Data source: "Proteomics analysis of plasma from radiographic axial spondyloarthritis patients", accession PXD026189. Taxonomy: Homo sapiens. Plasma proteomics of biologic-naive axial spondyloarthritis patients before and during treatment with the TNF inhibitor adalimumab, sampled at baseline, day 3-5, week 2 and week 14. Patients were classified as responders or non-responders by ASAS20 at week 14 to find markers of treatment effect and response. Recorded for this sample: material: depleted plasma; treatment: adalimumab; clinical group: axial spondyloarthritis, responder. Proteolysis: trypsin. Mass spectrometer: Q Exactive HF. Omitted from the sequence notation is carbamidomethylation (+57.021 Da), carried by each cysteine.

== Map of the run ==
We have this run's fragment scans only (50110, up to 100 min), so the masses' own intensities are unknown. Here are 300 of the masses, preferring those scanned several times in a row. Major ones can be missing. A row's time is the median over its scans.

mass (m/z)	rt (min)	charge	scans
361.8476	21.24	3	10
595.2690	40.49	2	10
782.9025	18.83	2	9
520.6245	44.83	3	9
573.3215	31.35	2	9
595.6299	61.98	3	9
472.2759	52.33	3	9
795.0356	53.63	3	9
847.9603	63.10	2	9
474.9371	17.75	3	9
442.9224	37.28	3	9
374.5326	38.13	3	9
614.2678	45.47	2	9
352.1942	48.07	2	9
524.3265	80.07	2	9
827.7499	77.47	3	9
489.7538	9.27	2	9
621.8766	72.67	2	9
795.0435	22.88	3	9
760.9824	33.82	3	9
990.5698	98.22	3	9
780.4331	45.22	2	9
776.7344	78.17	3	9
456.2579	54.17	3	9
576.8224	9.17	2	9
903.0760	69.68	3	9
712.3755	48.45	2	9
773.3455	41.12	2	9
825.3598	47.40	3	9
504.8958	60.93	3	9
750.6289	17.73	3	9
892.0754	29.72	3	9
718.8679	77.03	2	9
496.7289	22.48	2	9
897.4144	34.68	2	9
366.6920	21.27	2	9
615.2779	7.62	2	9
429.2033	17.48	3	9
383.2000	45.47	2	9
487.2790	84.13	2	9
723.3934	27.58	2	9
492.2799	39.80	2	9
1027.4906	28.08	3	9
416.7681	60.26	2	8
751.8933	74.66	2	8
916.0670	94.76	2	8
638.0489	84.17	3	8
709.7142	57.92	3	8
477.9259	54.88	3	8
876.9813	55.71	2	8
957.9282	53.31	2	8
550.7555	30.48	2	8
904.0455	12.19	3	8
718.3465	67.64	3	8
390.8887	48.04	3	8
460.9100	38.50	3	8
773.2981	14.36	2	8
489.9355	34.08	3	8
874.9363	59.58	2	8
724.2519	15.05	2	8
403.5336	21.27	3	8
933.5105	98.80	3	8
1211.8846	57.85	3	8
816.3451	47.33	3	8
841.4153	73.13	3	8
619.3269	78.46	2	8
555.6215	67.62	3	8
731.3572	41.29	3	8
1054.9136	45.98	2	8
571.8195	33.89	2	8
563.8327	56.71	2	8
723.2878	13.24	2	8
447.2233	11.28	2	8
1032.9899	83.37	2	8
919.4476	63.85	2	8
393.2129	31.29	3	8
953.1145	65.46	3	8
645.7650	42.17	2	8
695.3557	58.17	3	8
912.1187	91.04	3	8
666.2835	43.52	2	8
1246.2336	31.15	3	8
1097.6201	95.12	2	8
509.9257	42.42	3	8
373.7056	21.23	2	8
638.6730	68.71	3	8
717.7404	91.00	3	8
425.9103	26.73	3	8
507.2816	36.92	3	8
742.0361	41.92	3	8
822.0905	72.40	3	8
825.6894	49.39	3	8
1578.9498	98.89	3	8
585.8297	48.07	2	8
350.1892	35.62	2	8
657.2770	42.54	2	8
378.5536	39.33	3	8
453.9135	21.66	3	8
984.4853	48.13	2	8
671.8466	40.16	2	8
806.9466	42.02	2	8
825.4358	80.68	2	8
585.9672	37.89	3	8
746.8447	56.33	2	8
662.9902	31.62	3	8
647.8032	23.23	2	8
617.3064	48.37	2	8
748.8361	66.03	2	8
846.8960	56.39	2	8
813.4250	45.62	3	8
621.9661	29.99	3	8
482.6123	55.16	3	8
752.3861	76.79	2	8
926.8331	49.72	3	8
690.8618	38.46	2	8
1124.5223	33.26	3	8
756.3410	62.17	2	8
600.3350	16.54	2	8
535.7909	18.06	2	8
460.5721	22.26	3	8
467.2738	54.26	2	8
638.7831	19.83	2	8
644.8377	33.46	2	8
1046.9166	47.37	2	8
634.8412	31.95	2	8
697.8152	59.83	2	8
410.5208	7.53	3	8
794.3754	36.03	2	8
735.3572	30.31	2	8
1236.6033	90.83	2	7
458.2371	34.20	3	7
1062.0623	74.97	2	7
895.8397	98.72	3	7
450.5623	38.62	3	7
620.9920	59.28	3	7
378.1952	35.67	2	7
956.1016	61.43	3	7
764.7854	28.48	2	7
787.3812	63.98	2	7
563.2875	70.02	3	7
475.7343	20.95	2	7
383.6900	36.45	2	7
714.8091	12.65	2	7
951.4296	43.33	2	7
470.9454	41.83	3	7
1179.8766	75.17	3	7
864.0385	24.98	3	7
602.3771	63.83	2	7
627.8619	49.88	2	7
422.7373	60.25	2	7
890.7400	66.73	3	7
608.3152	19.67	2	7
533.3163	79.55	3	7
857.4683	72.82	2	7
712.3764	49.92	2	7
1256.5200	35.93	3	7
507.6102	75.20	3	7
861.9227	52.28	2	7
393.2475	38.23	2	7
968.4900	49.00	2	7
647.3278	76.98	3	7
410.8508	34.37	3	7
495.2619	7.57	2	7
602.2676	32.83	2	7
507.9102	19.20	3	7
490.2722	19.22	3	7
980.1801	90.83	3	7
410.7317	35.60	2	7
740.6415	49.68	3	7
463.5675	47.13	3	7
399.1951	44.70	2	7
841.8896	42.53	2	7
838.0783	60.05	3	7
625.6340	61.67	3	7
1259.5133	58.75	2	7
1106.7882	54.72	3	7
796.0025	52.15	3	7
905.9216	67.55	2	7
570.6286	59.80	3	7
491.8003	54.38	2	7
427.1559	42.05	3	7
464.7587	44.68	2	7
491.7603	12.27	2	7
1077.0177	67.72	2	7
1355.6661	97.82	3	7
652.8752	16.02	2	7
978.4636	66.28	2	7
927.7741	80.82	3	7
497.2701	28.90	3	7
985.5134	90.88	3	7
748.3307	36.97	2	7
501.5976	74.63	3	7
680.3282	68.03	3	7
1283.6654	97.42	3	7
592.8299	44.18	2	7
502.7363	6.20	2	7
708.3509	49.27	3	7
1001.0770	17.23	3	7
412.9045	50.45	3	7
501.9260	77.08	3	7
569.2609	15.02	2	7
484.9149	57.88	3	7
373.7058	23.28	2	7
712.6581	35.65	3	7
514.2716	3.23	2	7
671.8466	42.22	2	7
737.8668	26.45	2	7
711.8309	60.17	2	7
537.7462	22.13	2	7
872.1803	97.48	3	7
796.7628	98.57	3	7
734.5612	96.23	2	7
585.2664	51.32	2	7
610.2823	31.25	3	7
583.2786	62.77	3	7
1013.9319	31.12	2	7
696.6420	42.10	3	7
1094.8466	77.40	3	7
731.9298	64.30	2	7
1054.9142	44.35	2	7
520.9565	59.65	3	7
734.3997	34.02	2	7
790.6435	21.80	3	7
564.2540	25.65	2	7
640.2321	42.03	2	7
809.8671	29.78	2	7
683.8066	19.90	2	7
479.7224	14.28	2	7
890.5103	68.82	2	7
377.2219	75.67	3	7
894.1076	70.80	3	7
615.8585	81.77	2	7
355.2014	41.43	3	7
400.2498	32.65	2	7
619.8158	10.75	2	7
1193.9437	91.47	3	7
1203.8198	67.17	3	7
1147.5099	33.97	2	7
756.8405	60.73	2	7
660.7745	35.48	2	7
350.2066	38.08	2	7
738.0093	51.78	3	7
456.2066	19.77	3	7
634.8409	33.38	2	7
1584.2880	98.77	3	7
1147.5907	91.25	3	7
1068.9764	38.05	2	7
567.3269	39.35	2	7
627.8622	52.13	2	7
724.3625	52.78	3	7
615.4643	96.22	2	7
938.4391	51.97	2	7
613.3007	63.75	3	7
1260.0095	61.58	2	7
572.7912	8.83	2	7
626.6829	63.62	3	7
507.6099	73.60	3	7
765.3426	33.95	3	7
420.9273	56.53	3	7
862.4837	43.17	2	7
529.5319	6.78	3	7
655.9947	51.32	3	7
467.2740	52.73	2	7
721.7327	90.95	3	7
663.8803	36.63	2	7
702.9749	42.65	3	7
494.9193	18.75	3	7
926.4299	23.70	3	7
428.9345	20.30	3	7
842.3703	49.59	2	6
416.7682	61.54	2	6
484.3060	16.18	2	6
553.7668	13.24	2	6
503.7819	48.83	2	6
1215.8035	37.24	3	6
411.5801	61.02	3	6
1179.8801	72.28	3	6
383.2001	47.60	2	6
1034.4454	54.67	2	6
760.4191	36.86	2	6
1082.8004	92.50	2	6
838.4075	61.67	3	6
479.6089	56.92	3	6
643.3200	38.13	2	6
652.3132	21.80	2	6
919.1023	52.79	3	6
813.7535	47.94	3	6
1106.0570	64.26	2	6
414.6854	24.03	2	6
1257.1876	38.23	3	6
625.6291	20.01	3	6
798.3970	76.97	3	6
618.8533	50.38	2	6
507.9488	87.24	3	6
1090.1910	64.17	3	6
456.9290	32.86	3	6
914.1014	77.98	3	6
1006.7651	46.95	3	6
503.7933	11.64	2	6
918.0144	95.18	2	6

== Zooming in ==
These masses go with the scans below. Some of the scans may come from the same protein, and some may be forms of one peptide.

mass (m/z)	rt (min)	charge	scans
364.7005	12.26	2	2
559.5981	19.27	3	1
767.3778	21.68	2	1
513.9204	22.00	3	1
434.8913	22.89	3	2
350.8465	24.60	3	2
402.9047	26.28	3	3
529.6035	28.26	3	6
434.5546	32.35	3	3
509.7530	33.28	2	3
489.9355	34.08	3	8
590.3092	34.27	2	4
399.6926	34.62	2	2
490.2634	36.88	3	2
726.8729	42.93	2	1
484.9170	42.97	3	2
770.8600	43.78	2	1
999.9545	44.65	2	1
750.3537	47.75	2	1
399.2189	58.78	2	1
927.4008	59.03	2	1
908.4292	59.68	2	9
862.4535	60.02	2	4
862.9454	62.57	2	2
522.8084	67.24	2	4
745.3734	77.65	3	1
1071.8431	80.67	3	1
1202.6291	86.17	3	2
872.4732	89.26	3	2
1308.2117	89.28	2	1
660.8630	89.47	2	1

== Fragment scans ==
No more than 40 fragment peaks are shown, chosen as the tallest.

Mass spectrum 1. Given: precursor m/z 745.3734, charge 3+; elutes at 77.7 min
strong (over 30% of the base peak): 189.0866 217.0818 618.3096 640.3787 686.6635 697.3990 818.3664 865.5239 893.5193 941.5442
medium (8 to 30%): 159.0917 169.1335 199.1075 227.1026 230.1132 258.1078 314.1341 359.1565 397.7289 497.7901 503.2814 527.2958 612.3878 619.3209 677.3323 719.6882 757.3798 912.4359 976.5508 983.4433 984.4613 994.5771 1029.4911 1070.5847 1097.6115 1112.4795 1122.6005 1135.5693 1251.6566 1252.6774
Candidate: LREQLGPVTQEFW[Dioxidation]DNLEK, 90%
From: Apolipoprotein A-I (APOA1, P02647)
Fragment annotation: imm(W) = 159.0917, int. TQ = 230.1132, int. EQ = 258.1078, int. TQE = 359.1565, b7++ = 397.7289, b9++ = 497.7901, y4+ = 503.2814, b4+ = 527.2958, y5+ = 618.3096, b5+ = 640.3787, b6+ = 697.3990, y6-H2O+ = 818.3664, a8+ = 865.5239, b8+ = 893.5193, b9-H2O+ = 976.5508, y7+ = 983.4433, b9+ = 994.5771, y8+ = 1112.4795, b11+ = 1251.6566

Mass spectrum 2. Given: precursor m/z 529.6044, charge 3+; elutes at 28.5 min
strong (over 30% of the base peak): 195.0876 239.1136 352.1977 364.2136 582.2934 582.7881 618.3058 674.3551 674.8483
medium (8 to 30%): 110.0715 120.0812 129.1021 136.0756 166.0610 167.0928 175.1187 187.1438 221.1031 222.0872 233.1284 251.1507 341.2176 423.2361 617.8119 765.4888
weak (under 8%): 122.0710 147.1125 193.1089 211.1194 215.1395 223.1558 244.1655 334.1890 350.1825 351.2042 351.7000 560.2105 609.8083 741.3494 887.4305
Candidate: THLAPYSDELRQ[Deamidated]R, 40%
From: Apolipoprotein A-I (APOA1, P02647), if the peptide is right
Fragment annotation: imm(H) = 110.0715, imm(Y) = 136.0756, y1+ = 175.1187, a2+ = 211.1194, b2-H2O+ = 221.1031, int. HL-CO = 223.1558, b2+ = 239.1136, int. HL = 251.1507, b3-H2O+ = 334.1890, y5++ = 351.7000, b3+ = 352.1977, b4+ = 423.2361, y9++ = 582.7881, y10++ = 618.3058, y11++ = 674.8483, y7-NH3+ = 887.4305

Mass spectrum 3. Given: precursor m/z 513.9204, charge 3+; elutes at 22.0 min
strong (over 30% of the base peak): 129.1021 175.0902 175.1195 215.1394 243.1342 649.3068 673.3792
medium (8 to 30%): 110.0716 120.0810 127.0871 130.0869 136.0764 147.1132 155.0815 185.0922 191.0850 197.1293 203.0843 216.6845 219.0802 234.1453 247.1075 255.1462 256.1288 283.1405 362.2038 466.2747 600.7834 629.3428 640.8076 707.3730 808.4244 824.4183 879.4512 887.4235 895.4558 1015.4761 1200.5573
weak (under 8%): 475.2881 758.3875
Candidate: LEPGQQEEYYRK, 99%
From: Phosphatidylcholine-sterol acyltransferase (LCAT, P04180)
Fragment annotation: int. PG-CO = 127.0871, y1-H2O+ = 129.1021, y1-NH3+ = 130.0869, imm(Y) = 136.0764, y1+ = 147.1132, int. PG = 155.0815, a2+ = 215.1394, b2+ = 243.1342, int. PGQ = 283.1405, y3+ = 466.2747, y9++ = 600.7834, y4+ = 629.3428, y10-NH3++ = 640.8076, y10++ = 649.3068, y5+ = 758.3875, y6+ = 887.4235, y7+ = 1015.4761, y9+ = 1200.5573

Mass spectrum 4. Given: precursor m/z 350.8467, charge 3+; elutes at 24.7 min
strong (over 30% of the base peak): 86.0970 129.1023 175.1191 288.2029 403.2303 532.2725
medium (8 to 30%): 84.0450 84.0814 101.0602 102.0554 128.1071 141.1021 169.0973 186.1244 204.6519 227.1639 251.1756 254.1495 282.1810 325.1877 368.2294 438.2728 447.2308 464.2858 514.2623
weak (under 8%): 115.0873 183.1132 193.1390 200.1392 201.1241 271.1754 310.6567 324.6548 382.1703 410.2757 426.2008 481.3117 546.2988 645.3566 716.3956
Candidate: AKPALEDLR, carrying a calcium ion in place of two protons (+37.947 Da) at an undetermined site, 90%
From: Apolipoprotein A-I (APOA1, P02647)
Fragment annotation: imm(K-NH3) = 84.0814, imm(L/I) = 86.0970, int. PA-CO = 141.1021, int. PA = 169.0973, y1+ = 175.1191, b2-NH3+ = 183.1132, b2+ = 200.1392, y2-NH3+ = 271.1754, int. PAL = 282.1810, y2+ = 288.2029, b6++ = 324.6548, b4+ = 368.2294, b7++ = 382.1703, y3+ = 403.2303, int. KPAL = 410.2757, y7++ = 426.2008, b5-NH3+ = 464.2858, b5+ = 481.3117

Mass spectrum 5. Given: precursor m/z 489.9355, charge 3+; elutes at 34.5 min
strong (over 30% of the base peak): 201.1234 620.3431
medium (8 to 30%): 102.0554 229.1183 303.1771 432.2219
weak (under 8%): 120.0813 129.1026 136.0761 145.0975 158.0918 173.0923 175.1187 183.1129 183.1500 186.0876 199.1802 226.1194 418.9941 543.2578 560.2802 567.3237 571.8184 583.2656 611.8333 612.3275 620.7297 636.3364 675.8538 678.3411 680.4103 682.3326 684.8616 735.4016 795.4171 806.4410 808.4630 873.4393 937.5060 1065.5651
Candidate: VEPLRAELQEGAR, 99%
From: Apolipoprotein A-I (APOA1, P02647)
Fragment annotation: imm(E) = 102.0554, y1-NH3+ = 158.0918, y1+ = 175.1187, a2+ = 201.1234, b2+ = 229.1183, y3+ = 303.1771, y4+ = 432.2219, y5-NH3+ = 543.2578, y5+ = 560.2802, int. PLRAE = 567.3237, y10++ = 571.8184, b11++ = 611.8333, y11++ = 620.3431, y12-H2O++ = 675.8538, int. PLRAEL = 680.4103, y12++ = 684.8616, y8+ = 873.4393

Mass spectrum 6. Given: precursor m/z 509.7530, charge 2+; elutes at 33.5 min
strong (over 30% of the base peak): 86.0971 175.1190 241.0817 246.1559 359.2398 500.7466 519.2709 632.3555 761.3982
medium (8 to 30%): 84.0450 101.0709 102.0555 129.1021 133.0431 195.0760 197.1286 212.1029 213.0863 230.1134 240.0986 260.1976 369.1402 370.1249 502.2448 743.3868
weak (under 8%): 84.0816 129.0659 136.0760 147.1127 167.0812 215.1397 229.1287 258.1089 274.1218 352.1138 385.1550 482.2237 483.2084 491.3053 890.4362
Candidate: QEELCLAR, 99%
From: Retinol-binding protein 4 (RBP4, P02753)
Fragment annotation: imm(E-H2O) = 84.0450, imm(L/I) = 86.0971, a1+ = 101.0709, imm(E) = 102.0555, imm(C(cam)) = 133.0431, y1+ = 175.1190, y2-NH3+ = 229.1287, a2+ = 230.1134, b2-H2O+ = 240.0986, b2-NH3+ = 241.0817, y2+ = 246.1559, b2+ = 258.1089, int. LC = 274.1218, y3+ = 359.2398, b3-H2O+ = 369.1402, b3-NH3+ = 370.1249, b4-H2O+ = 482.2237, b4-NH3+ = 483.2084, precursor-H2O++ = 500.7466, y4-NH3+ = 502.2448, y4+ = 519.2709, y5+ = 632.3555, y6-H2O+ = 743.3868, y6+ = 761.3982, y7+ = 890.4362

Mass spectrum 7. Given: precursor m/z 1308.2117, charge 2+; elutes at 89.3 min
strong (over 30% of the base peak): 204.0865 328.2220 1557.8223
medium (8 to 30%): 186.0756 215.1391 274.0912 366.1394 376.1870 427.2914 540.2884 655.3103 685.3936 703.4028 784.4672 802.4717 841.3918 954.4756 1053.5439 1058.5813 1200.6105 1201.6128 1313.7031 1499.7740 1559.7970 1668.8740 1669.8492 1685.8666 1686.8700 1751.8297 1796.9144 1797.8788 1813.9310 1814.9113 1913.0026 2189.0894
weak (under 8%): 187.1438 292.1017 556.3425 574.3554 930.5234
Candidate: TLLVFEVQQPFLFVLWDQQHK, 99%
From: Plasma protease C1 inhibitor (SERPING1, P05155)
Fragment annotation: a2+ = 187.1438, b2+ = 215.1391, b3+ = 328.2220, int. VFE = 376.1870, b4+ = 427.2914, y4+ = 540.2884, b5-H2O+ = 556.3425, b5+ = 574.3554, y5+ = 655.3103, b6-H2O+ = 685.3936, b6+ = 703.4028, b7-H2O+ = 784.4672, b7+ = 802.4717, y6+ = 841.3918, b8+ = 930.5234, y7+ = 954.4756, y8+ = 1053.5439, b9+ = 1058.5813, y9+ = 1200.6105, y9+ isotope = 1201.6128, y10+ = 1313.7031, y12+ = 1557.8223, y13-NH3+ = 1668.8740, y13+ = 1685.8666, y13+ isotope = 1686.8700, y14-NH3+ = 1796.9144, y14+ = 1813.9310, y15+ = 1913.0026, y17+ = 2189.0894

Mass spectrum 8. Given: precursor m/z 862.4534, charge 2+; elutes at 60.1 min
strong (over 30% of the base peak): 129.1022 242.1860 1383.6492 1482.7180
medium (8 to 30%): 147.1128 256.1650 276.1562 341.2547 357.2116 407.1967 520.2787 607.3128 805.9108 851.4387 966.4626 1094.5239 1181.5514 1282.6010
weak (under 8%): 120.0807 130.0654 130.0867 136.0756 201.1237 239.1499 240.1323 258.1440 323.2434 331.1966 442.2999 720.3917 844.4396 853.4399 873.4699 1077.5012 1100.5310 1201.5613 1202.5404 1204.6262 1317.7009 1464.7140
Candidate: IKVTTSQDMLSIMEK, 99%
From: Plasma protease C1 inhibitor (SERPING1, P05155)
Fragment annotation: y1-H2O+ = 129.1022, y1-NH3+ = 130.0867, y1+ = 147.1128, int. VT = 201.1237, b2+ = 242.1860, y2-H2O+ = 258.1440, y2+ = 276.1562, b3-H2O+ = 323.2434, b3+ = 341.2547, y3+ = 407.1967, b4+ = 442.2999, y4+ = 520.2787, y5+ = 607.3128, y6+ = 720.3917, y14++ = 805.9108, y7+ = 851.4387, precursor-H2O++ = 853.4399, b8+ = 873.4699, y8+ = 966.4626, y9-NH3+ = 1077.5012, y9+ = 1094.5239, y10+ = 1181.5514, b11+ = 1204.6262, y11+ = 1282.6010, b12+ = 1317.7009, y12+ = 1383.6492, y13-H2O+ = 1464.7140, y13+ = 1482.7180

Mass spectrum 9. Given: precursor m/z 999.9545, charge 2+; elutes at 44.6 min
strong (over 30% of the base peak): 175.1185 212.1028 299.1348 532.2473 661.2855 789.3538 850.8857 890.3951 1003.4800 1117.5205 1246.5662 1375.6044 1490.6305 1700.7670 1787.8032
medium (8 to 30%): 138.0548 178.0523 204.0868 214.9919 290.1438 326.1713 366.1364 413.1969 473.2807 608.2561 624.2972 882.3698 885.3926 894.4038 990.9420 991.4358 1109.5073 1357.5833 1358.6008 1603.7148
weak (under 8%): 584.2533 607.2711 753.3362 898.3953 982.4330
Candidate: unidentified

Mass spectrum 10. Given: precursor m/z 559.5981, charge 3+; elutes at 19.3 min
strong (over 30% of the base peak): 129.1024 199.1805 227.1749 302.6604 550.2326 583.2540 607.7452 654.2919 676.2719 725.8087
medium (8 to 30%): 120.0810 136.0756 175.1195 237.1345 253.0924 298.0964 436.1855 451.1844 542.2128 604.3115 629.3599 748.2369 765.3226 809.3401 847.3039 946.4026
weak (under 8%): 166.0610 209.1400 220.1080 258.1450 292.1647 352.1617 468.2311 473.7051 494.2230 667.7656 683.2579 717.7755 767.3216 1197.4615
Candidate: LIVHN[Deamidated]GYCDGRSER, 90%
From: Retinol-binding protein 4 (RBP4, P02753)
Fragment annotation: imm(Y) = 136.0756, y1+ = 175.1195, a2+ = 199.1805, int. VH-CO = 209.1400, b2+ = 227.1749, int. VH = 237.1345, int. HN[Deamidated] = 253.0924, y5++ = 302.6604, int. VHN[Deamidated] = 352.1617, y11+++ = 451.1844, y9++ = 550.2326, y5+ = 604.3115, y10++ = 607.7452, y11-NH3++ = 667.7656, y11++ = 676.2719, y12++ = 725.8087, y10-NH3+ = 1197.4615

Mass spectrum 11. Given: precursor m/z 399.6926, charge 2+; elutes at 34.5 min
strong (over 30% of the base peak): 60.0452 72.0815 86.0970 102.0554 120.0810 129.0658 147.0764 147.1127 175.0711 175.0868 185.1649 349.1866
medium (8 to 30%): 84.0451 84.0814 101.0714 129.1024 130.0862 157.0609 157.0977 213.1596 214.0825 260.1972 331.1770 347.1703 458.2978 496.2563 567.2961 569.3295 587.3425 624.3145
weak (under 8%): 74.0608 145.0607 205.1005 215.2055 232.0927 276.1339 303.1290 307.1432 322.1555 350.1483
Candidate: SSGAFW[Oxidation]K, 90%
From: Zinc-alpha-2-glycoprotein (AZGP1, P25311)
Fragment annotation: a1+ = 60.0452, imm(K-NH3) = 84.0814, int. GA-CO = 101.0714, imm(F) = 120.0810, int. GA = 129.0658, y1-H2O+ = 129.1024, y1-NH3+ = 130.0862, int. SG = 145.0607, a2+ = 147.0764, y1+ = 147.1127, b2-H2O+ = 157.0609, b2+ = 175.0711, b3-H2O+ = 214.0825, b3+ = 232.0927, int. GAF = 276.1339, b4+ = 303.1290, int. FW[Oxidation]-CO = 322.1555, y2-H2O+ = 331.1770, y6-H2O++ = 347.1703, y2+ = 349.1866, int. FW[Oxidation] = 350.1483, y3+ = 496.2563, y4+ = 567.2961, y5+ = 624.3145

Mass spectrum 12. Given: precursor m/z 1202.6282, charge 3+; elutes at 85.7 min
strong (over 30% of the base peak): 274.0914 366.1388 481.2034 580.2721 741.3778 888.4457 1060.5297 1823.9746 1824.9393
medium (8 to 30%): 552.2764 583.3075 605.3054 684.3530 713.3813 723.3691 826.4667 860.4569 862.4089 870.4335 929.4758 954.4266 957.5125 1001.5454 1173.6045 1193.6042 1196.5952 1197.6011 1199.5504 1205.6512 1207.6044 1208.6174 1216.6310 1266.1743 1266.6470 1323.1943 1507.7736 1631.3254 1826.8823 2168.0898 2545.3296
Candidate: LAGYLHTLVQNLVNNGYVRDETVRAAPYDWR isolated at M+2, 45%
From: Phosphatidylcholine-sterol acyltransferase (LCAT, P04180), if the peptide is right
Fragment annotation: y20++ = 1197.6011, y10-H2O+ = 1216.6310

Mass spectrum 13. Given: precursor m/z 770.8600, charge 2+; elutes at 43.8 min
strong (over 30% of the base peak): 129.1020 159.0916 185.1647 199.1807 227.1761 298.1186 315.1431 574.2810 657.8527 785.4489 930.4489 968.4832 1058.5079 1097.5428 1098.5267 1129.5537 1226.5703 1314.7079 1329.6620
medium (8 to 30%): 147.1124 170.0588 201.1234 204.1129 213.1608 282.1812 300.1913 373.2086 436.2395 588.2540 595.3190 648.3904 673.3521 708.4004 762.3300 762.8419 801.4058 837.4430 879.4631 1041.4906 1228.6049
Candidate: WQEEMELYRQ[Deamidated]K, 95%
From: Apolipoprotein A-I (APOA1, P02647)
Fragment annotation: y1-H2O+ = 129.1020, y1+ = 147.1124, imm(W) = 159.0916, b2-NH3+ = 298.1186, b2+ = 315.1431, y4+ = 595.3190, y5+ = 708.4004, y6+ = 837.4430, y7+ = 968.4832, y9+ = 1226.5703

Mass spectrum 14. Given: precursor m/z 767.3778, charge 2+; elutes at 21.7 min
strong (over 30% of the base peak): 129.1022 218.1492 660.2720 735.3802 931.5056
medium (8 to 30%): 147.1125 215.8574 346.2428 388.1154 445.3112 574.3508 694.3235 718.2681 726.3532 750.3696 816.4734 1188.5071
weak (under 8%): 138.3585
Candidate: [Gln->pyro-Glu]-QEM[Oxidation]SKDLEEVKAK, 99%
From: Apolipoprotein A-I (APOA1, P02647)
Fragment annotation: y1-H2O+ = 129.1022, y1+ = 147.1125, y2+ = 218.1492, y3+ = 346.2428, b3+ = 388.1154, y4+ = 445.3112, y5+ = 574.3508, b12++ = 694.3235, b6+ = 718.2681, y7+ = 816.4734, y8+ = 931.5056, b10+ = 1188.5071

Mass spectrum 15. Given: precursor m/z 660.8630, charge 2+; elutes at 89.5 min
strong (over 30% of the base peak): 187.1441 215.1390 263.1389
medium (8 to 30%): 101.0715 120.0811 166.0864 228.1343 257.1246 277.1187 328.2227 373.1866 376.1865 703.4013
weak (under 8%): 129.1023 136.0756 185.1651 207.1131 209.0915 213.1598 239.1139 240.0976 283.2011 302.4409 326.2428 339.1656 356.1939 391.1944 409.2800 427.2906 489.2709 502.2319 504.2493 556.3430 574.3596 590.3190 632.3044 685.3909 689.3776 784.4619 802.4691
Relative to scan 7, this peptide measures about 1294.70 Da lighter. The peaks in common include scan 7's b2+, b3+, b4+, b5+, b6+ and b7+.
Candidate: TLLVFEVQQPF, 99%
From: Plasma protease C1 inhibitor (SERPING1, P05155)
Fragment annotation: imm(Q) = 101.0715, imm(F) = 120.0811, y1+ = 166.0864, int. LV-CO = 185.1651, a2+ = 187.1441, int. LV = 213.1598, b2+ = 215.1390, int. VQ = 228.1343, int. QQ = 257.1246, y2+ = 263.1389, int. FE = 277.1187, int. LLV = 326.2428, b3+ = 328.2227, int. VQQ = 356.1939, y3-H2O+ = 373.1866, int. VFE = 376.1865, y3+ = 391.1944, b4-H2O+ = 409.2800, b4+ = 427.2906, int. LVFE = 489.2709, y4-NH3+ = 502.2319, b5-H2O+ = 556.3430, b5+ = 574.3596, b6-H2O+ = 685.3909, b6+ = 703.4013, b7-H2O+ = 784.4619, b7+ = 802.4691

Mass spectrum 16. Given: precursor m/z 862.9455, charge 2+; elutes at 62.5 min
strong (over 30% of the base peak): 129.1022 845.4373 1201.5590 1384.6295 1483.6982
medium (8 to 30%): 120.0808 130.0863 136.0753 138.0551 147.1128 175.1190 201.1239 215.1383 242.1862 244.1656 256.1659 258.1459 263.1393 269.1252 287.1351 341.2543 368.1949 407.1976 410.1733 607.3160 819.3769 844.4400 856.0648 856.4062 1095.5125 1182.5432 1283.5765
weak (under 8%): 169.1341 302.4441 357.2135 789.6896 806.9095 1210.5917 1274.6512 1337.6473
Relative to scan 8, the neutral mass is about 0.98 Da heavier. Shared peaks include scan 8's b2+, b3+, y1+, y3+ and y5+. Moved by the same mass: that scan's y9+ to 1095.5125, y10+ to 1182.5432, y11+ to 1283.5765, y12+ to 1384.6295, y13+ to 1483.6982.
Candidate: IKVTTSQ[Deamidated]DMLSIMEK, 95%
From: Plasma protease C1 inhibitor (SERPING1, P05155)
Fragment annotation: y1-H2O+ = 129.1022, y1-NH3+ = 130.0863, y1+ = 147.1128, b2+ = 242.1862, y2-H2O+ = 258.1459, b3+ = 341.2543, y3+ = 407.1976, y5+ = 607.3160, y9+ = 1095.5125, y10+ = 1182.5432, y11+ = 1283.5765, y12+ = 1384.6295, y13+ = 1483.6982

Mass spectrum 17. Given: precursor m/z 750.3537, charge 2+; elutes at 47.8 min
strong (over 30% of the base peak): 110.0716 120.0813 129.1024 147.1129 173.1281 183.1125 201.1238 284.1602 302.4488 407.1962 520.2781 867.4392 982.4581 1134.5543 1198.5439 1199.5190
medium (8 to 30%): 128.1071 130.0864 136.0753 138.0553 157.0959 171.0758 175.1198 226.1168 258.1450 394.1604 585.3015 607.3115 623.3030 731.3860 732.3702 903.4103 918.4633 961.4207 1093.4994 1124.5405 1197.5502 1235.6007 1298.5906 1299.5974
Candidate: VTTSQDM[Oxidation]LSIMEK isolated at M+1, 70% / VTTSQ[Deamidated]DM[Oxidation]LSIMEK, 15%
Deamidation and a 13C precursor both add about 1 Da.
From: Plasma protease C1 inhibitor (SERPING1, P05155)
Fragment annotation for the first candidate: y1-H2O+ = 129.1024, y1-NH3+ = 130.0864, y1+ = 147.1129, a2+ = 173.1281, b2-H2O+ = 183.1125, b2+ = 201.1238, y2-H2O+ = 258.1450, b3-H2O+ = 284.1602, y3+ = 407.1962, y4+ = 520.2781, y5+ = 607.3115, y7+ = 867.4392, y8-CH4SO+ = 918.4633, y8+ = 982.4581, y9-NH3+ = 1093.4994, y10+ = 1197.5502, y10+ isotope = 1198.5439, y11+ = 1298.5906, y11+ isotope = 1299.5974

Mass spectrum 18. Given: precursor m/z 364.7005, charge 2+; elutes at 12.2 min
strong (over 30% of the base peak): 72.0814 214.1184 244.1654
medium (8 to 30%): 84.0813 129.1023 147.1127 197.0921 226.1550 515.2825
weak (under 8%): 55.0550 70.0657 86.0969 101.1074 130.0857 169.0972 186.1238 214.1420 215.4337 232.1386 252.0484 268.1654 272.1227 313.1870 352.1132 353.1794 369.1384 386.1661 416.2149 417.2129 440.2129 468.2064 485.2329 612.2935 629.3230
Candidate: VNVGDPK, 99%
From: Complement C2 (C2, P06681)
Fragment annotation: imm(P) = 70.0657, imm(V) = 72.0814, imm(K-NH3) = 84.0813, imm(K) = 101.1074, y1-H2O+ = 129.1023, y1-NH3+ = 130.0857, y1+ = 147.1127, a2+ = 186.1238, b2-NH3+ = 197.0921, b2+ = 214.1184, y2-H2O+ = 226.1550, y2+ = 244.1654, int. VGD = 272.1227, b3+ = 313.1870, b4-NH3+ = 353.1794, int. NVGD = 386.1661, y4+ = 416.2149, b5-NH3+ = 468.2064, b5+ = 485.2329, y5+ = 515.2825, y6-NH3+ = 612.2935, y6+ = 629.3230

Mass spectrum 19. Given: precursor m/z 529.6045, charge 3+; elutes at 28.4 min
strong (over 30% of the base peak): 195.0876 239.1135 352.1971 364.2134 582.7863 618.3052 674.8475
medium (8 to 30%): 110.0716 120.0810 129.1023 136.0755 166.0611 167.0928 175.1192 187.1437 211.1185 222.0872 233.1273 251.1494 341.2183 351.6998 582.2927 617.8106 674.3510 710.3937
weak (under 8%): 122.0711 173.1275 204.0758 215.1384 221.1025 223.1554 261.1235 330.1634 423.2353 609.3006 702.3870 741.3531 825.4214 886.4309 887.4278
Candidate: THLAPYSDELRQ[Deamidated]R, 40%
From: Apolipoprotein A-I (APOA1, P02647), if the peptide is right
Fragment annotation: imm(H) = 110.0716, imm(Y) = 136.0755, y1+ = 175.1192, a2+ = 211.1185, b2-H2O+ = 221.1025, int. HL-CO = 223.1554, int. PY-CO = 233.1273, b2+ = 239.1135, int. HL = 251.1494, int. PY = 261.1235, y5++ = 351.6998, b3+ = 352.1971, b4+ = 423.2353, y9++ = 582.7863, y10-H2O++ = 609.3006, y10++ = 618.3052, y11++ = 674.8475, y5+ = 702.3870, y7-H2O+ = 886.4309, y7-NH3+ = 887.4278

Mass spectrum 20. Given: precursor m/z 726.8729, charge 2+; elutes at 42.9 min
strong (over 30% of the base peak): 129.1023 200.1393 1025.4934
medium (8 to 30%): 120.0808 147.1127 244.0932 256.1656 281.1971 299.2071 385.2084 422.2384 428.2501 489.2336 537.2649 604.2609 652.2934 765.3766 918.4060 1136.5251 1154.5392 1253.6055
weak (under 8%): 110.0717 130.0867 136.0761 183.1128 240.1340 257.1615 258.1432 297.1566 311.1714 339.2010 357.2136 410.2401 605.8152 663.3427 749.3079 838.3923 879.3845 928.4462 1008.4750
Candidate: AKVQ[Deamidated]PYLDDFQK, 99%
From: Apolipoprotein A-I (APOA1, P02647)
Fragment annotation: imm(F) = 120.0808, y1-H2O+ = 129.1023, y1-NH3+ = 130.0867, imm(Y) = 136.0761, y1+ = 147.1127, b2-NH3+ = 183.1128, b2+ = 200.1393, y2-H2O+ = 257.1615, y2-NH3+ = 258.1432, b3-H2O+ = 281.1971, b3+ = 299.2071, int. KVQ[Deamidated] = 357.2136, b4-H2O+ = 410.2401, y3+ = 422.2384, b4+ = 428.2501, int. VQ[Deamidated]PY = 489.2336, y4+ = 537.2649, int. PYLDD = 604.2609, y5+ = 652.2934, y6+ = 765.3766, y7+ = 928.4462, y8-NH3+ = 1008.4750, y8+ = 1025.4934, y9-H2O+ = 1136.5251, y9+ = 1154.5392, y10+ = 1253.6055

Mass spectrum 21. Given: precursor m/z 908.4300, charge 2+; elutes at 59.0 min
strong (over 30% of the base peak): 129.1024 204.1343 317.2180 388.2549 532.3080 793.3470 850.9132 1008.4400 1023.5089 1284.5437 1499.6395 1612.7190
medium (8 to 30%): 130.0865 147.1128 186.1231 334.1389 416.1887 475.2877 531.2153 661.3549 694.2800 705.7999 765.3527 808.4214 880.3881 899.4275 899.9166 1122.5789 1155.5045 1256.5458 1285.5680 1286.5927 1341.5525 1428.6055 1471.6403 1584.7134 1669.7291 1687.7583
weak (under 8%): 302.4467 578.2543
Candidate: DSGRDYVSQFEGSALGK, 99%
From: Apolipoprotein A-I (APOA1, P02647)
Fragment annotation: y1-H2O+ = 129.1024, y1-NH3+ = 130.0865, y1+ = 147.1128, y2-H2O+ = 186.1231, y2+ = 204.1343, y3+ = 317.2180, int. FEG = 334.1389, y4+ = 388.2549, b4+ = 416.1887, y5+ = 475.2877, b5+ = 531.2153, y6+ = 532.3080, b10++ = 578.2543, y7+ = 661.3549, b6+ = 694.2800, b13-H2O++ = 705.7999, a7+ = 765.3527, b7+ = 793.3470, y8+ = 808.4214, y16++ = 850.9132, precursor-H2O++ = 899.4275, precursor-NH3++ = 899.9166, b9+ = 1008.4400, y10+ = 1023.5089, y11+ = 1122.5789, b10+ = 1155.5045, a11+ = 1256.5458, b11+ = 1284.5437, b13+ = 1428.6055, a14+ = 1471.6403, b14+ = 1499.6395, b15+ = 1612.7190

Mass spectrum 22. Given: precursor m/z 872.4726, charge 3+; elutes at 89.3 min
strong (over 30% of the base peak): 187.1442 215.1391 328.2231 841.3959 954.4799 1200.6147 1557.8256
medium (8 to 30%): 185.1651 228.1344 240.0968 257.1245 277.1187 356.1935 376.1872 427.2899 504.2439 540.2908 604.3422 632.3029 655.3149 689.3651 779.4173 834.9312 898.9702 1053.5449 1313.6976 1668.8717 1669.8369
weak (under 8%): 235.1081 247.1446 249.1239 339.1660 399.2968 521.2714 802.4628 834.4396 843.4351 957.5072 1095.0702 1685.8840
The same neutral mass as scan 7, in a different charge state and at about the same time. Recurring here: that scan's y5+, y6+, y7+, y8+, y9+, y10+, y12+ and y13+.
Candidate: TLLVFEVQQPFLFVLWDQQHK, 99%
From: Plasma protease C1 inhibitor (SERPING1, P05155)
Fragment annotation: a2+ = 187.1442, b2+ = 215.1391, int. VQ = 228.1344, int. VF = 247.1446, int. FE-CO = 249.1239, int. QQ = 257.1245, int. FE = 277.1187, b3+ = 328.2231, int. VQQ = 356.1935, int. VFE = 376.1872, a4+ = 399.2968, b4+ = 427.2899, int. FEVQ = 504.2439, y4+ = 540.2908, y5+ = 655.3149, y12++ = 779.4173, b7+ = 802.4628, y13-H2O++ = 834.4396, y13-NH3++ = 834.9312, y6+ = 841.3959, y13++ = 843.4351, y14-NH3++ = 898.9702, y7+ = 954.4799, y8+ = 1053.5449, y17++ = 1095.0702, y9+ = 1200.6147, y10+ = 1313.6976, y12+ = 1557.8256, y13-NH3+ = 1668.8717, y13+ = 1685.8840

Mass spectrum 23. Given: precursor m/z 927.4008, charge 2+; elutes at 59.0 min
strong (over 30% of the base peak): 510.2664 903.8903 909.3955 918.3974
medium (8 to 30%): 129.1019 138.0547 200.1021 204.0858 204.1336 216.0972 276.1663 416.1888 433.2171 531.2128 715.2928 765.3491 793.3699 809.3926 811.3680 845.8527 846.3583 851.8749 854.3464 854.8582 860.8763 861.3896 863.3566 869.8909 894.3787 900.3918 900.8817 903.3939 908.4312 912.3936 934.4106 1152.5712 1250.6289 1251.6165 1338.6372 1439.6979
Candidate: DSGRDYVSQFEGSALGK with a calcium ion in place of two protons (+37.947 Da) (unlocalised), 40%
From: Apolipoprotein A-I (APOA1, P02647), if the peptide is right
Fragment annotation: y1-H2O+ = 129.1019, y2+ = 204.1336, int. GSA = 216.0972, b4+ = 416.1888, b5+ = 531.2128, y8+ = 846.3583, b16++ = 854.3464, y16-H2O++ = 860.8763, b8-NH3+ = 863.3566, y16++ = 869.8909, precursor-H2O++ = 918.3974

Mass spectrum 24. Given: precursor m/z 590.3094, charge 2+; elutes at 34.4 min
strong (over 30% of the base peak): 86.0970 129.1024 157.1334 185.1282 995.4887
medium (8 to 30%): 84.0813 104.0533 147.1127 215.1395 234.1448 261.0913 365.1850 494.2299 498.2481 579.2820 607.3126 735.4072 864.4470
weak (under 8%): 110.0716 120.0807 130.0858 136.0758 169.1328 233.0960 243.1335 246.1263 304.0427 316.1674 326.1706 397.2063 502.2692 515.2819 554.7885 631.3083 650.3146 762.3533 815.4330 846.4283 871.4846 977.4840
Candidate: AIMEKLEMSK, 99%
From: Plasma protease C1 inhibitor (SERPING1, P05155)
Fragment annotation: imm(K-NH3) = 84.0813, imm(L/I) = 86.0970, imm(M) = 104.0533, y1-H2O+ = 129.1024, y1-NH3+ = 130.0858, y1+ = 147.1127, a2+ = 157.1334, b2+ = 185.1282, int. LE-CO = 215.1395, int. ME-CO = 233.0960, y2+ = 234.1448, int. LE = 243.1335, int. ME = 261.0913, b3+ = 316.1674, y3+ = 365.1850, y4+ = 494.2299, y8++ = 498.2481, int. IMEK = 502.2692, y9++ = 554.7885, y5+ = 607.3126, y6+ = 735.4072, b7+ = 815.4330, y7+ = 864.4470, y8-H2O+ = 977.4840, y8+ = 995.4887

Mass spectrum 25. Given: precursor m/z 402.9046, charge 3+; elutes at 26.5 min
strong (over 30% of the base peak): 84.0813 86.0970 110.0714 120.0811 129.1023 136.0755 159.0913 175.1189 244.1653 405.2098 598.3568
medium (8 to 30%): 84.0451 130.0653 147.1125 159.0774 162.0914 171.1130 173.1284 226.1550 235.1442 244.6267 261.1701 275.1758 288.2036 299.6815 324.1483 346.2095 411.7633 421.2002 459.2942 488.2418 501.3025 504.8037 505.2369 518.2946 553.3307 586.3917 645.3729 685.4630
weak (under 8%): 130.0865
Candidate: TPWHVTIKPK, 99%
From: Complement C2 (C2, P06681)
Fragment annotation: imm(K-NH3) = 84.0813, imm(L/I) = 86.0970, imm(H) = 110.0714, y1-H2O+ = 129.1023, y1-NH3+ = 130.0865, y1+ = 147.1125, imm(W) = 159.0913, a2+ = 171.1130, y2-H2O+ = 226.1550, y2+ = 244.1653, y7++ = 411.7633, int. PWH = 421.2002, y8++ = 504.8037, y9++ = 553.3307, y5+ = 586.3917, y6+ = 685.4630

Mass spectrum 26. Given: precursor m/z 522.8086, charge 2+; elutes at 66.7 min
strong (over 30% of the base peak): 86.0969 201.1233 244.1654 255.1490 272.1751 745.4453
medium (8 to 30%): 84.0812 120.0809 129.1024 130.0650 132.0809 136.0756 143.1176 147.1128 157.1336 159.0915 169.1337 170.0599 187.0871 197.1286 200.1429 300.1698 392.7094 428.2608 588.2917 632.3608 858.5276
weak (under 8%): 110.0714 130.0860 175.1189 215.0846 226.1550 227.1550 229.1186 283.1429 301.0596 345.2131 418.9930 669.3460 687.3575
Candidate: WIISSLTPK, 99%
From: Coagulation factor V (F5, P12259)
Fragment annotation: imm(K-NH3) = 84.0812, imm(L/I) = 86.0969, y1-H2O+ = 129.1024, y1-NH3+ = 130.0860, y1+ = 147.1128, imm(W) = 159.0915, int. IS = 201.1233, y2-H2O+ = 226.1550, y2+ = 244.1654, a2+ = 272.1751, b2+ = 300.1698, y3+ = 345.2131, y6+ = 632.3608, y7+ = 745.4453, y8+ = 858.5276

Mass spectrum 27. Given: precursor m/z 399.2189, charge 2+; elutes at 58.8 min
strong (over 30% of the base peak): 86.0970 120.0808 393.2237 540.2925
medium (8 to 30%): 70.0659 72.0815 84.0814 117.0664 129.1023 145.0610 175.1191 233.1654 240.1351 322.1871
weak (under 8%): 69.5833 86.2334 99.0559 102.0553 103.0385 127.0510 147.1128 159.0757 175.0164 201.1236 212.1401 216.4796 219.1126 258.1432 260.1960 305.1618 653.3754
Candidate: GSLFAFR, 98%
From: Vitronectin (VTN, P04004)
Fragment annotation: imm(L/I) = 86.0970, a2+ = 117.0664, imm(F) = 120.0808, b2-H2O+ = 127.0510, b2+ = 145.0610, y1+ = 175.1191, int. SL = 201.1236, int. FA = 219.1126, b3-H2O+ = 240.1351, b3+ = 258.1432, y2-NH3+ = 305.1618, y2+ = 322.1871, y3+ = 393.2237, y4+ = 540.2925, y5+ = 653.3754

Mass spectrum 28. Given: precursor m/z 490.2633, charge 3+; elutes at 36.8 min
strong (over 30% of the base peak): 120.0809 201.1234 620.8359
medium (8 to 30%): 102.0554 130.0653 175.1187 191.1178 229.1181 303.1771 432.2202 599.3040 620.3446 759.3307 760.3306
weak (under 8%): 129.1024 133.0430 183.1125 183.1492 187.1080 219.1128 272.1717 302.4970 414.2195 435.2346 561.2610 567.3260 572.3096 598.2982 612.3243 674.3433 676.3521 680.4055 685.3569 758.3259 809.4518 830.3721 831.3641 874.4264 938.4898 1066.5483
Compared with scan 5, this peptide measures about 0.98 Da heavier. The peaks in common include scan 5's b2+, y1+, y3+ and y4+. Shifted by that mass, divided by the ion's charge: that scan's y5+ to 561.2610, y8+ to 874.4264, y10++ to 572.3096, y11++ to 620.8359, y12++ to 685.3569.
Candidate: VEPLRAELQ[Deamidated]EGAR, 99%
From: Apolipoprotein A-I (APOA1, P02647)
Fragment annotation: imm(E) = 102.0554, y1+ = 175.1187, a2+ = 201.1234, b2+ = 229.1181, y3+ = 303.1771, y4+ = 432.2202, y5+ = 561.2610, int. PLRAE = 567.3260, y10++ = 572.3096, y11++ = 620.8359, y6+ = 674.3433, y12-H2O++ = 676.3521, int. PLRAEL = 680.4055, y12++ = 685.3569, y8+ = 874.4264

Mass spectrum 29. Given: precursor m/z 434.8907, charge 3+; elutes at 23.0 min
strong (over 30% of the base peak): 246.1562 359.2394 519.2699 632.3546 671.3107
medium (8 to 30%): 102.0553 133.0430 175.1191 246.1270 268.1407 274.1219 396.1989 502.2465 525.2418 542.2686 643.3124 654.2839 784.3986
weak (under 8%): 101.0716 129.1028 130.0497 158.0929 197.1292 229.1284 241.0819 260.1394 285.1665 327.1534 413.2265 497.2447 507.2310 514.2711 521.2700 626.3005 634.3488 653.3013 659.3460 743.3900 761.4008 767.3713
Relative to scan 6, the neutral mass is about 284.16 Da heavier. Recurring here: that scan's y1+, y2+, y3+, y4+, y5+ and y6+. Moved by the same mass: scan 6's b2+ to 542.2686 (b4+ here).
Candidate: QRQEELCLAR, 99%
From: Retinol-binding protein 4 (RBP4, P02753)
Fragment annotation: a1+ = 101.0716, imm(E) = 102.0553, imm(C(cam)) = 133.0430, y1-NH3+ = 158.0929, y1+ = 175.1191, y2-NH3+ = 229.1284, int. LC-CO = 246.1270, y2+ = 246.1562, y4++ = 260.1394, b2-NH3+ = 268.1407, int. LC = 274.1219, b2+ = 285.1665, b5-H2O++ = 327.1534, y3+ = 359.2394, b3-NH3+ = 396.1989, b3+ = 413.2265, y4-NH3+ = 502.2465, a4+ = 514.2711, y4+ = 519.2699, b4-NH3+ = 525.2418, b4+ = 542.2686, y5+ = 632.3546, a5+ = 643.3124, b5-H2O+ = 653.3013, b5-NH3+ = 654.2839, b5+ = 671.3107, y6-H2O+ = 743.3900, y6+ = 761.4008, b6-NH3+ = 767.3713, b6+ = 784.3986

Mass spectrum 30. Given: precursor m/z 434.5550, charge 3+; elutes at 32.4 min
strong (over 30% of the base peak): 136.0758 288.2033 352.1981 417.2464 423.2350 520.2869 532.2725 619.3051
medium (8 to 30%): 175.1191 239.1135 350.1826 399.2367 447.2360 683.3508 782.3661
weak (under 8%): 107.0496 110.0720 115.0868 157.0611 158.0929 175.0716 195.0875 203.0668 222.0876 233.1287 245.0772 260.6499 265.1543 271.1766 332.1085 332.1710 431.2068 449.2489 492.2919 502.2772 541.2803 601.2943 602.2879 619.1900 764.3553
Candidate: THLAPYSDELR, 99%
From: Apolipoprotein A-I (APOA1, P02647)
Fragment annotation: imm(H) = 110.0720, imm(Y) = 136.0758, y1-NH3+ = 158.0929, int. SD-CO = 175.0716, y1+ = 175.1191, int. SD = 203.0668, b2+ = 239.1135, int. DE = 245.0772, b5++ = 260.6499, y2-NH3+ = 271.1766, y2+ = 288.2033, int. SDE = 332.1085, b3+ = 352.1981, y3-H2O+ = 399.2367, y3+ = 417.2464, b4+ = 423.2350, y7-H2O++ = 431.2068, a5+ = 492.2919, b5-H2O+ = 502.2772, b5+ = 520.2869, y4+ = 532.2725, y5-H2O+ = 601.2943, y5+ = 619.3051, b6+ = 683.3508, y6-H2O+ = 764.3553, y6+ = 782.3661

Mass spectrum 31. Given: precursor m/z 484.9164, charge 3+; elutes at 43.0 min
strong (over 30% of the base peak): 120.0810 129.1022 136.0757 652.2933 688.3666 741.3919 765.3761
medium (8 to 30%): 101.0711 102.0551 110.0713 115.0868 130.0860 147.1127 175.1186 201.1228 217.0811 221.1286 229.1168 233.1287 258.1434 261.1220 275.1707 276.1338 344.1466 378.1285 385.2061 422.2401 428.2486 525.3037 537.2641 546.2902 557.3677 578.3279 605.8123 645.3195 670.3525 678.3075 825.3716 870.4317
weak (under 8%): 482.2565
The same neutral mass as scan 20, in a different charge state and at about the same time. Recurring here: scan 20's b4+, y1+, y3+, y4+, y5+ and y6+.
Candidate: AKVQ[Deamidated]PYLDDFQK, 65%
From: Apolipoprotein A-I (APOA1, P02647), if the peptide is right
Fragment annotation: imm(Q) = 101.0711, imm(F) = 120.0810, y1-H2O+ = 129.1022, y1-NH3+ = 130.0860, imm(Y) = 136.0757, y1+ = 147.1127, int. VQ[Deamidated]-CO = 201.1228, int. VQ[Deamidated] = 229.1168, int. PY-CO = 233.1287, y2-NH3+ = 258.1434, int. PY = 261.1220, y2+ = 275.1707, int. FQ = 276.1338, int. LDD = 344.1466, int. DDF = 378.1285, y3+ = 422.2401, b4+ = 428.2486, b5+ = 525.3037, y4+ = 537.2641, y5+ = 652.2933, b6-H2O+ = 670.3525, b6+ = 688.3666, y6+ = 765.3761

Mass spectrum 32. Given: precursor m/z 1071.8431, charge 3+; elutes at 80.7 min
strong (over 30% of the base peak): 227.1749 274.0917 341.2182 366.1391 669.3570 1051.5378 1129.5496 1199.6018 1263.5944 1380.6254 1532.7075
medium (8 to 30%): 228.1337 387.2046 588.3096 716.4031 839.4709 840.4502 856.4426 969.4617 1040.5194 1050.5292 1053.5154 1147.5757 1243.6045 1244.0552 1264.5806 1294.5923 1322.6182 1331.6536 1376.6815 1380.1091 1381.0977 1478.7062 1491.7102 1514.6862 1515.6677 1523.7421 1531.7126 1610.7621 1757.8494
Candidate: LLNLDGTCADSYSFVFSRDPN[Deamidated]GLPPEAQK isolated at M+1, 40%
From: Retinol-binding protein 4 (RBP4, P02753), if the peptide is right
Fragment annotation: b2+ = 227.1749, b3+ = 341.2182, y6+ = 669.3570, y8+ = 839.4709, y10+ = 1051.5378, b23-H2O++ = 1263.5944, y24++ = 1322.6182, y25++ = 1380.1091

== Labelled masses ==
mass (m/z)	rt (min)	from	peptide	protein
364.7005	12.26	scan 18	VNVGDPK	C2
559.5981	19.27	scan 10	LIVHN[Deamidated]GYCDGRSER	RBP4
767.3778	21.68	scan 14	[Gln->pyro-Glu]-QEM[Oxidation]SKDLEEVKAK	APOA1
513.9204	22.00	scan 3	LEPGQQEEYYRK	LCAT
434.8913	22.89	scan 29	QRQEELCLAR	RBP4
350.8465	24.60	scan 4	AKPALEDLR and a calcium ion in place of two protons (+37.947 Da), position not fixed by the fragments	APOA1
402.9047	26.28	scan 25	TPWHVTIKPK	C2
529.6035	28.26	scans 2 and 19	THLAPYSDELRQ[Deamidated]R (only a guess)	APOA1, if the peptide is right
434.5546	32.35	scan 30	THLAPYSDELR	APOA1
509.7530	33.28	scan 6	QEELCLAR	RBP4
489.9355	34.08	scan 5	VEPLRAELQEGAR	APOA1
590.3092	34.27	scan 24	AIMEKLEMSK	SERPING1
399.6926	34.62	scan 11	SSGAFW[Oxidation]K	AZGP1
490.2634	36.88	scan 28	VEPLRAELQ[Deamidated]EGAR	APOA1
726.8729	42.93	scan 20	AKVQ[Deamidated]PYLDDFQK	APOA1
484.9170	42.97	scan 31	AKVQ[Deamidated]PYLDDFQK (uncertain)	APOA1, if the peptide is right
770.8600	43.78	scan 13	WQEEMELYRQ[Deamidated]K	APOA1
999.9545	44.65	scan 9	unknown	-
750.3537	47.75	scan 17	VTTSQDM[Oxidation]LSIMEK isolated at M+1 (uncertain)	SERPING1
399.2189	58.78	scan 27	GSLFAFR	VTN
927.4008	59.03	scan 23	DSGRDYVSQFEGSALGK with a calcium ion in place of two protons (+37.947 Da); the site is not settled (only a guess)	APOA1, if the peptide is right
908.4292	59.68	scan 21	DSGRDYVSQFEGSALGK	APOA1
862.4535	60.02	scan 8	IKVTTSQDMLSIMEK	SERPING1
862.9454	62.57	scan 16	IKVTTSQ[Deamidated]DMLSIMEK	SERPING1
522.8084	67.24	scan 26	WIISSLTPK	F5
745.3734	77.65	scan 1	LREQLGPVTQEFW[Dioxidation]DNLEK	APOA1
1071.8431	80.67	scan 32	LLNLDGTCADSYSFVFSRDPN[Deamidated]GLPPEAQK isolated at M+1 (only a guess)	RBP4, if the peptide is right
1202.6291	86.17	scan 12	LAGYLHTLVQNLVNNGYVRDETVRAAPYDWR isolated at M+2 (only a guess)	LCAT, if the peptide is right
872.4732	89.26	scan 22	TLLVFEVQQPFLFVLWDQQHK	SERPING1
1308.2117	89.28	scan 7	TLLVFEVQQPFLFVLWDQQHK	SERPING1
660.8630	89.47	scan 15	TLLVFEVQQPF	SERPING1

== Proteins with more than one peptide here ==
- Scans 1, 4, 5, 13, 14, 20, 21, 28 and 30: 8 peptides of Apolipoprotein A-I (APOA1, P02647). These scans cover residues 48-64, 84-101, 108-130, 132-155, 185-195 and 231-239 of its 267 residues. Scans 2, 19, 23 and 31 may belong here too.
- Scans 6, 10 and 29: 3 peptides of Retinol-binding protein 4 (RBP4, P02753). These scans cover residues 172-181 and 185-198 of its 201 residues. Scan 32 may belong here too.
- Scans 7, 8, 15, 16, 17, 22 and 24: 5 peptides of Plasma protease C1 inhibitor (SERPING1, P05155). These scans cover residues 381-390, 401-415 and 467-487 of its 500 residues.
- Scans 18 and 25: 2 peptides of Complement C2 (C2, P06681). These scans cover residues 478-487 and 520-526 of its 752 residues.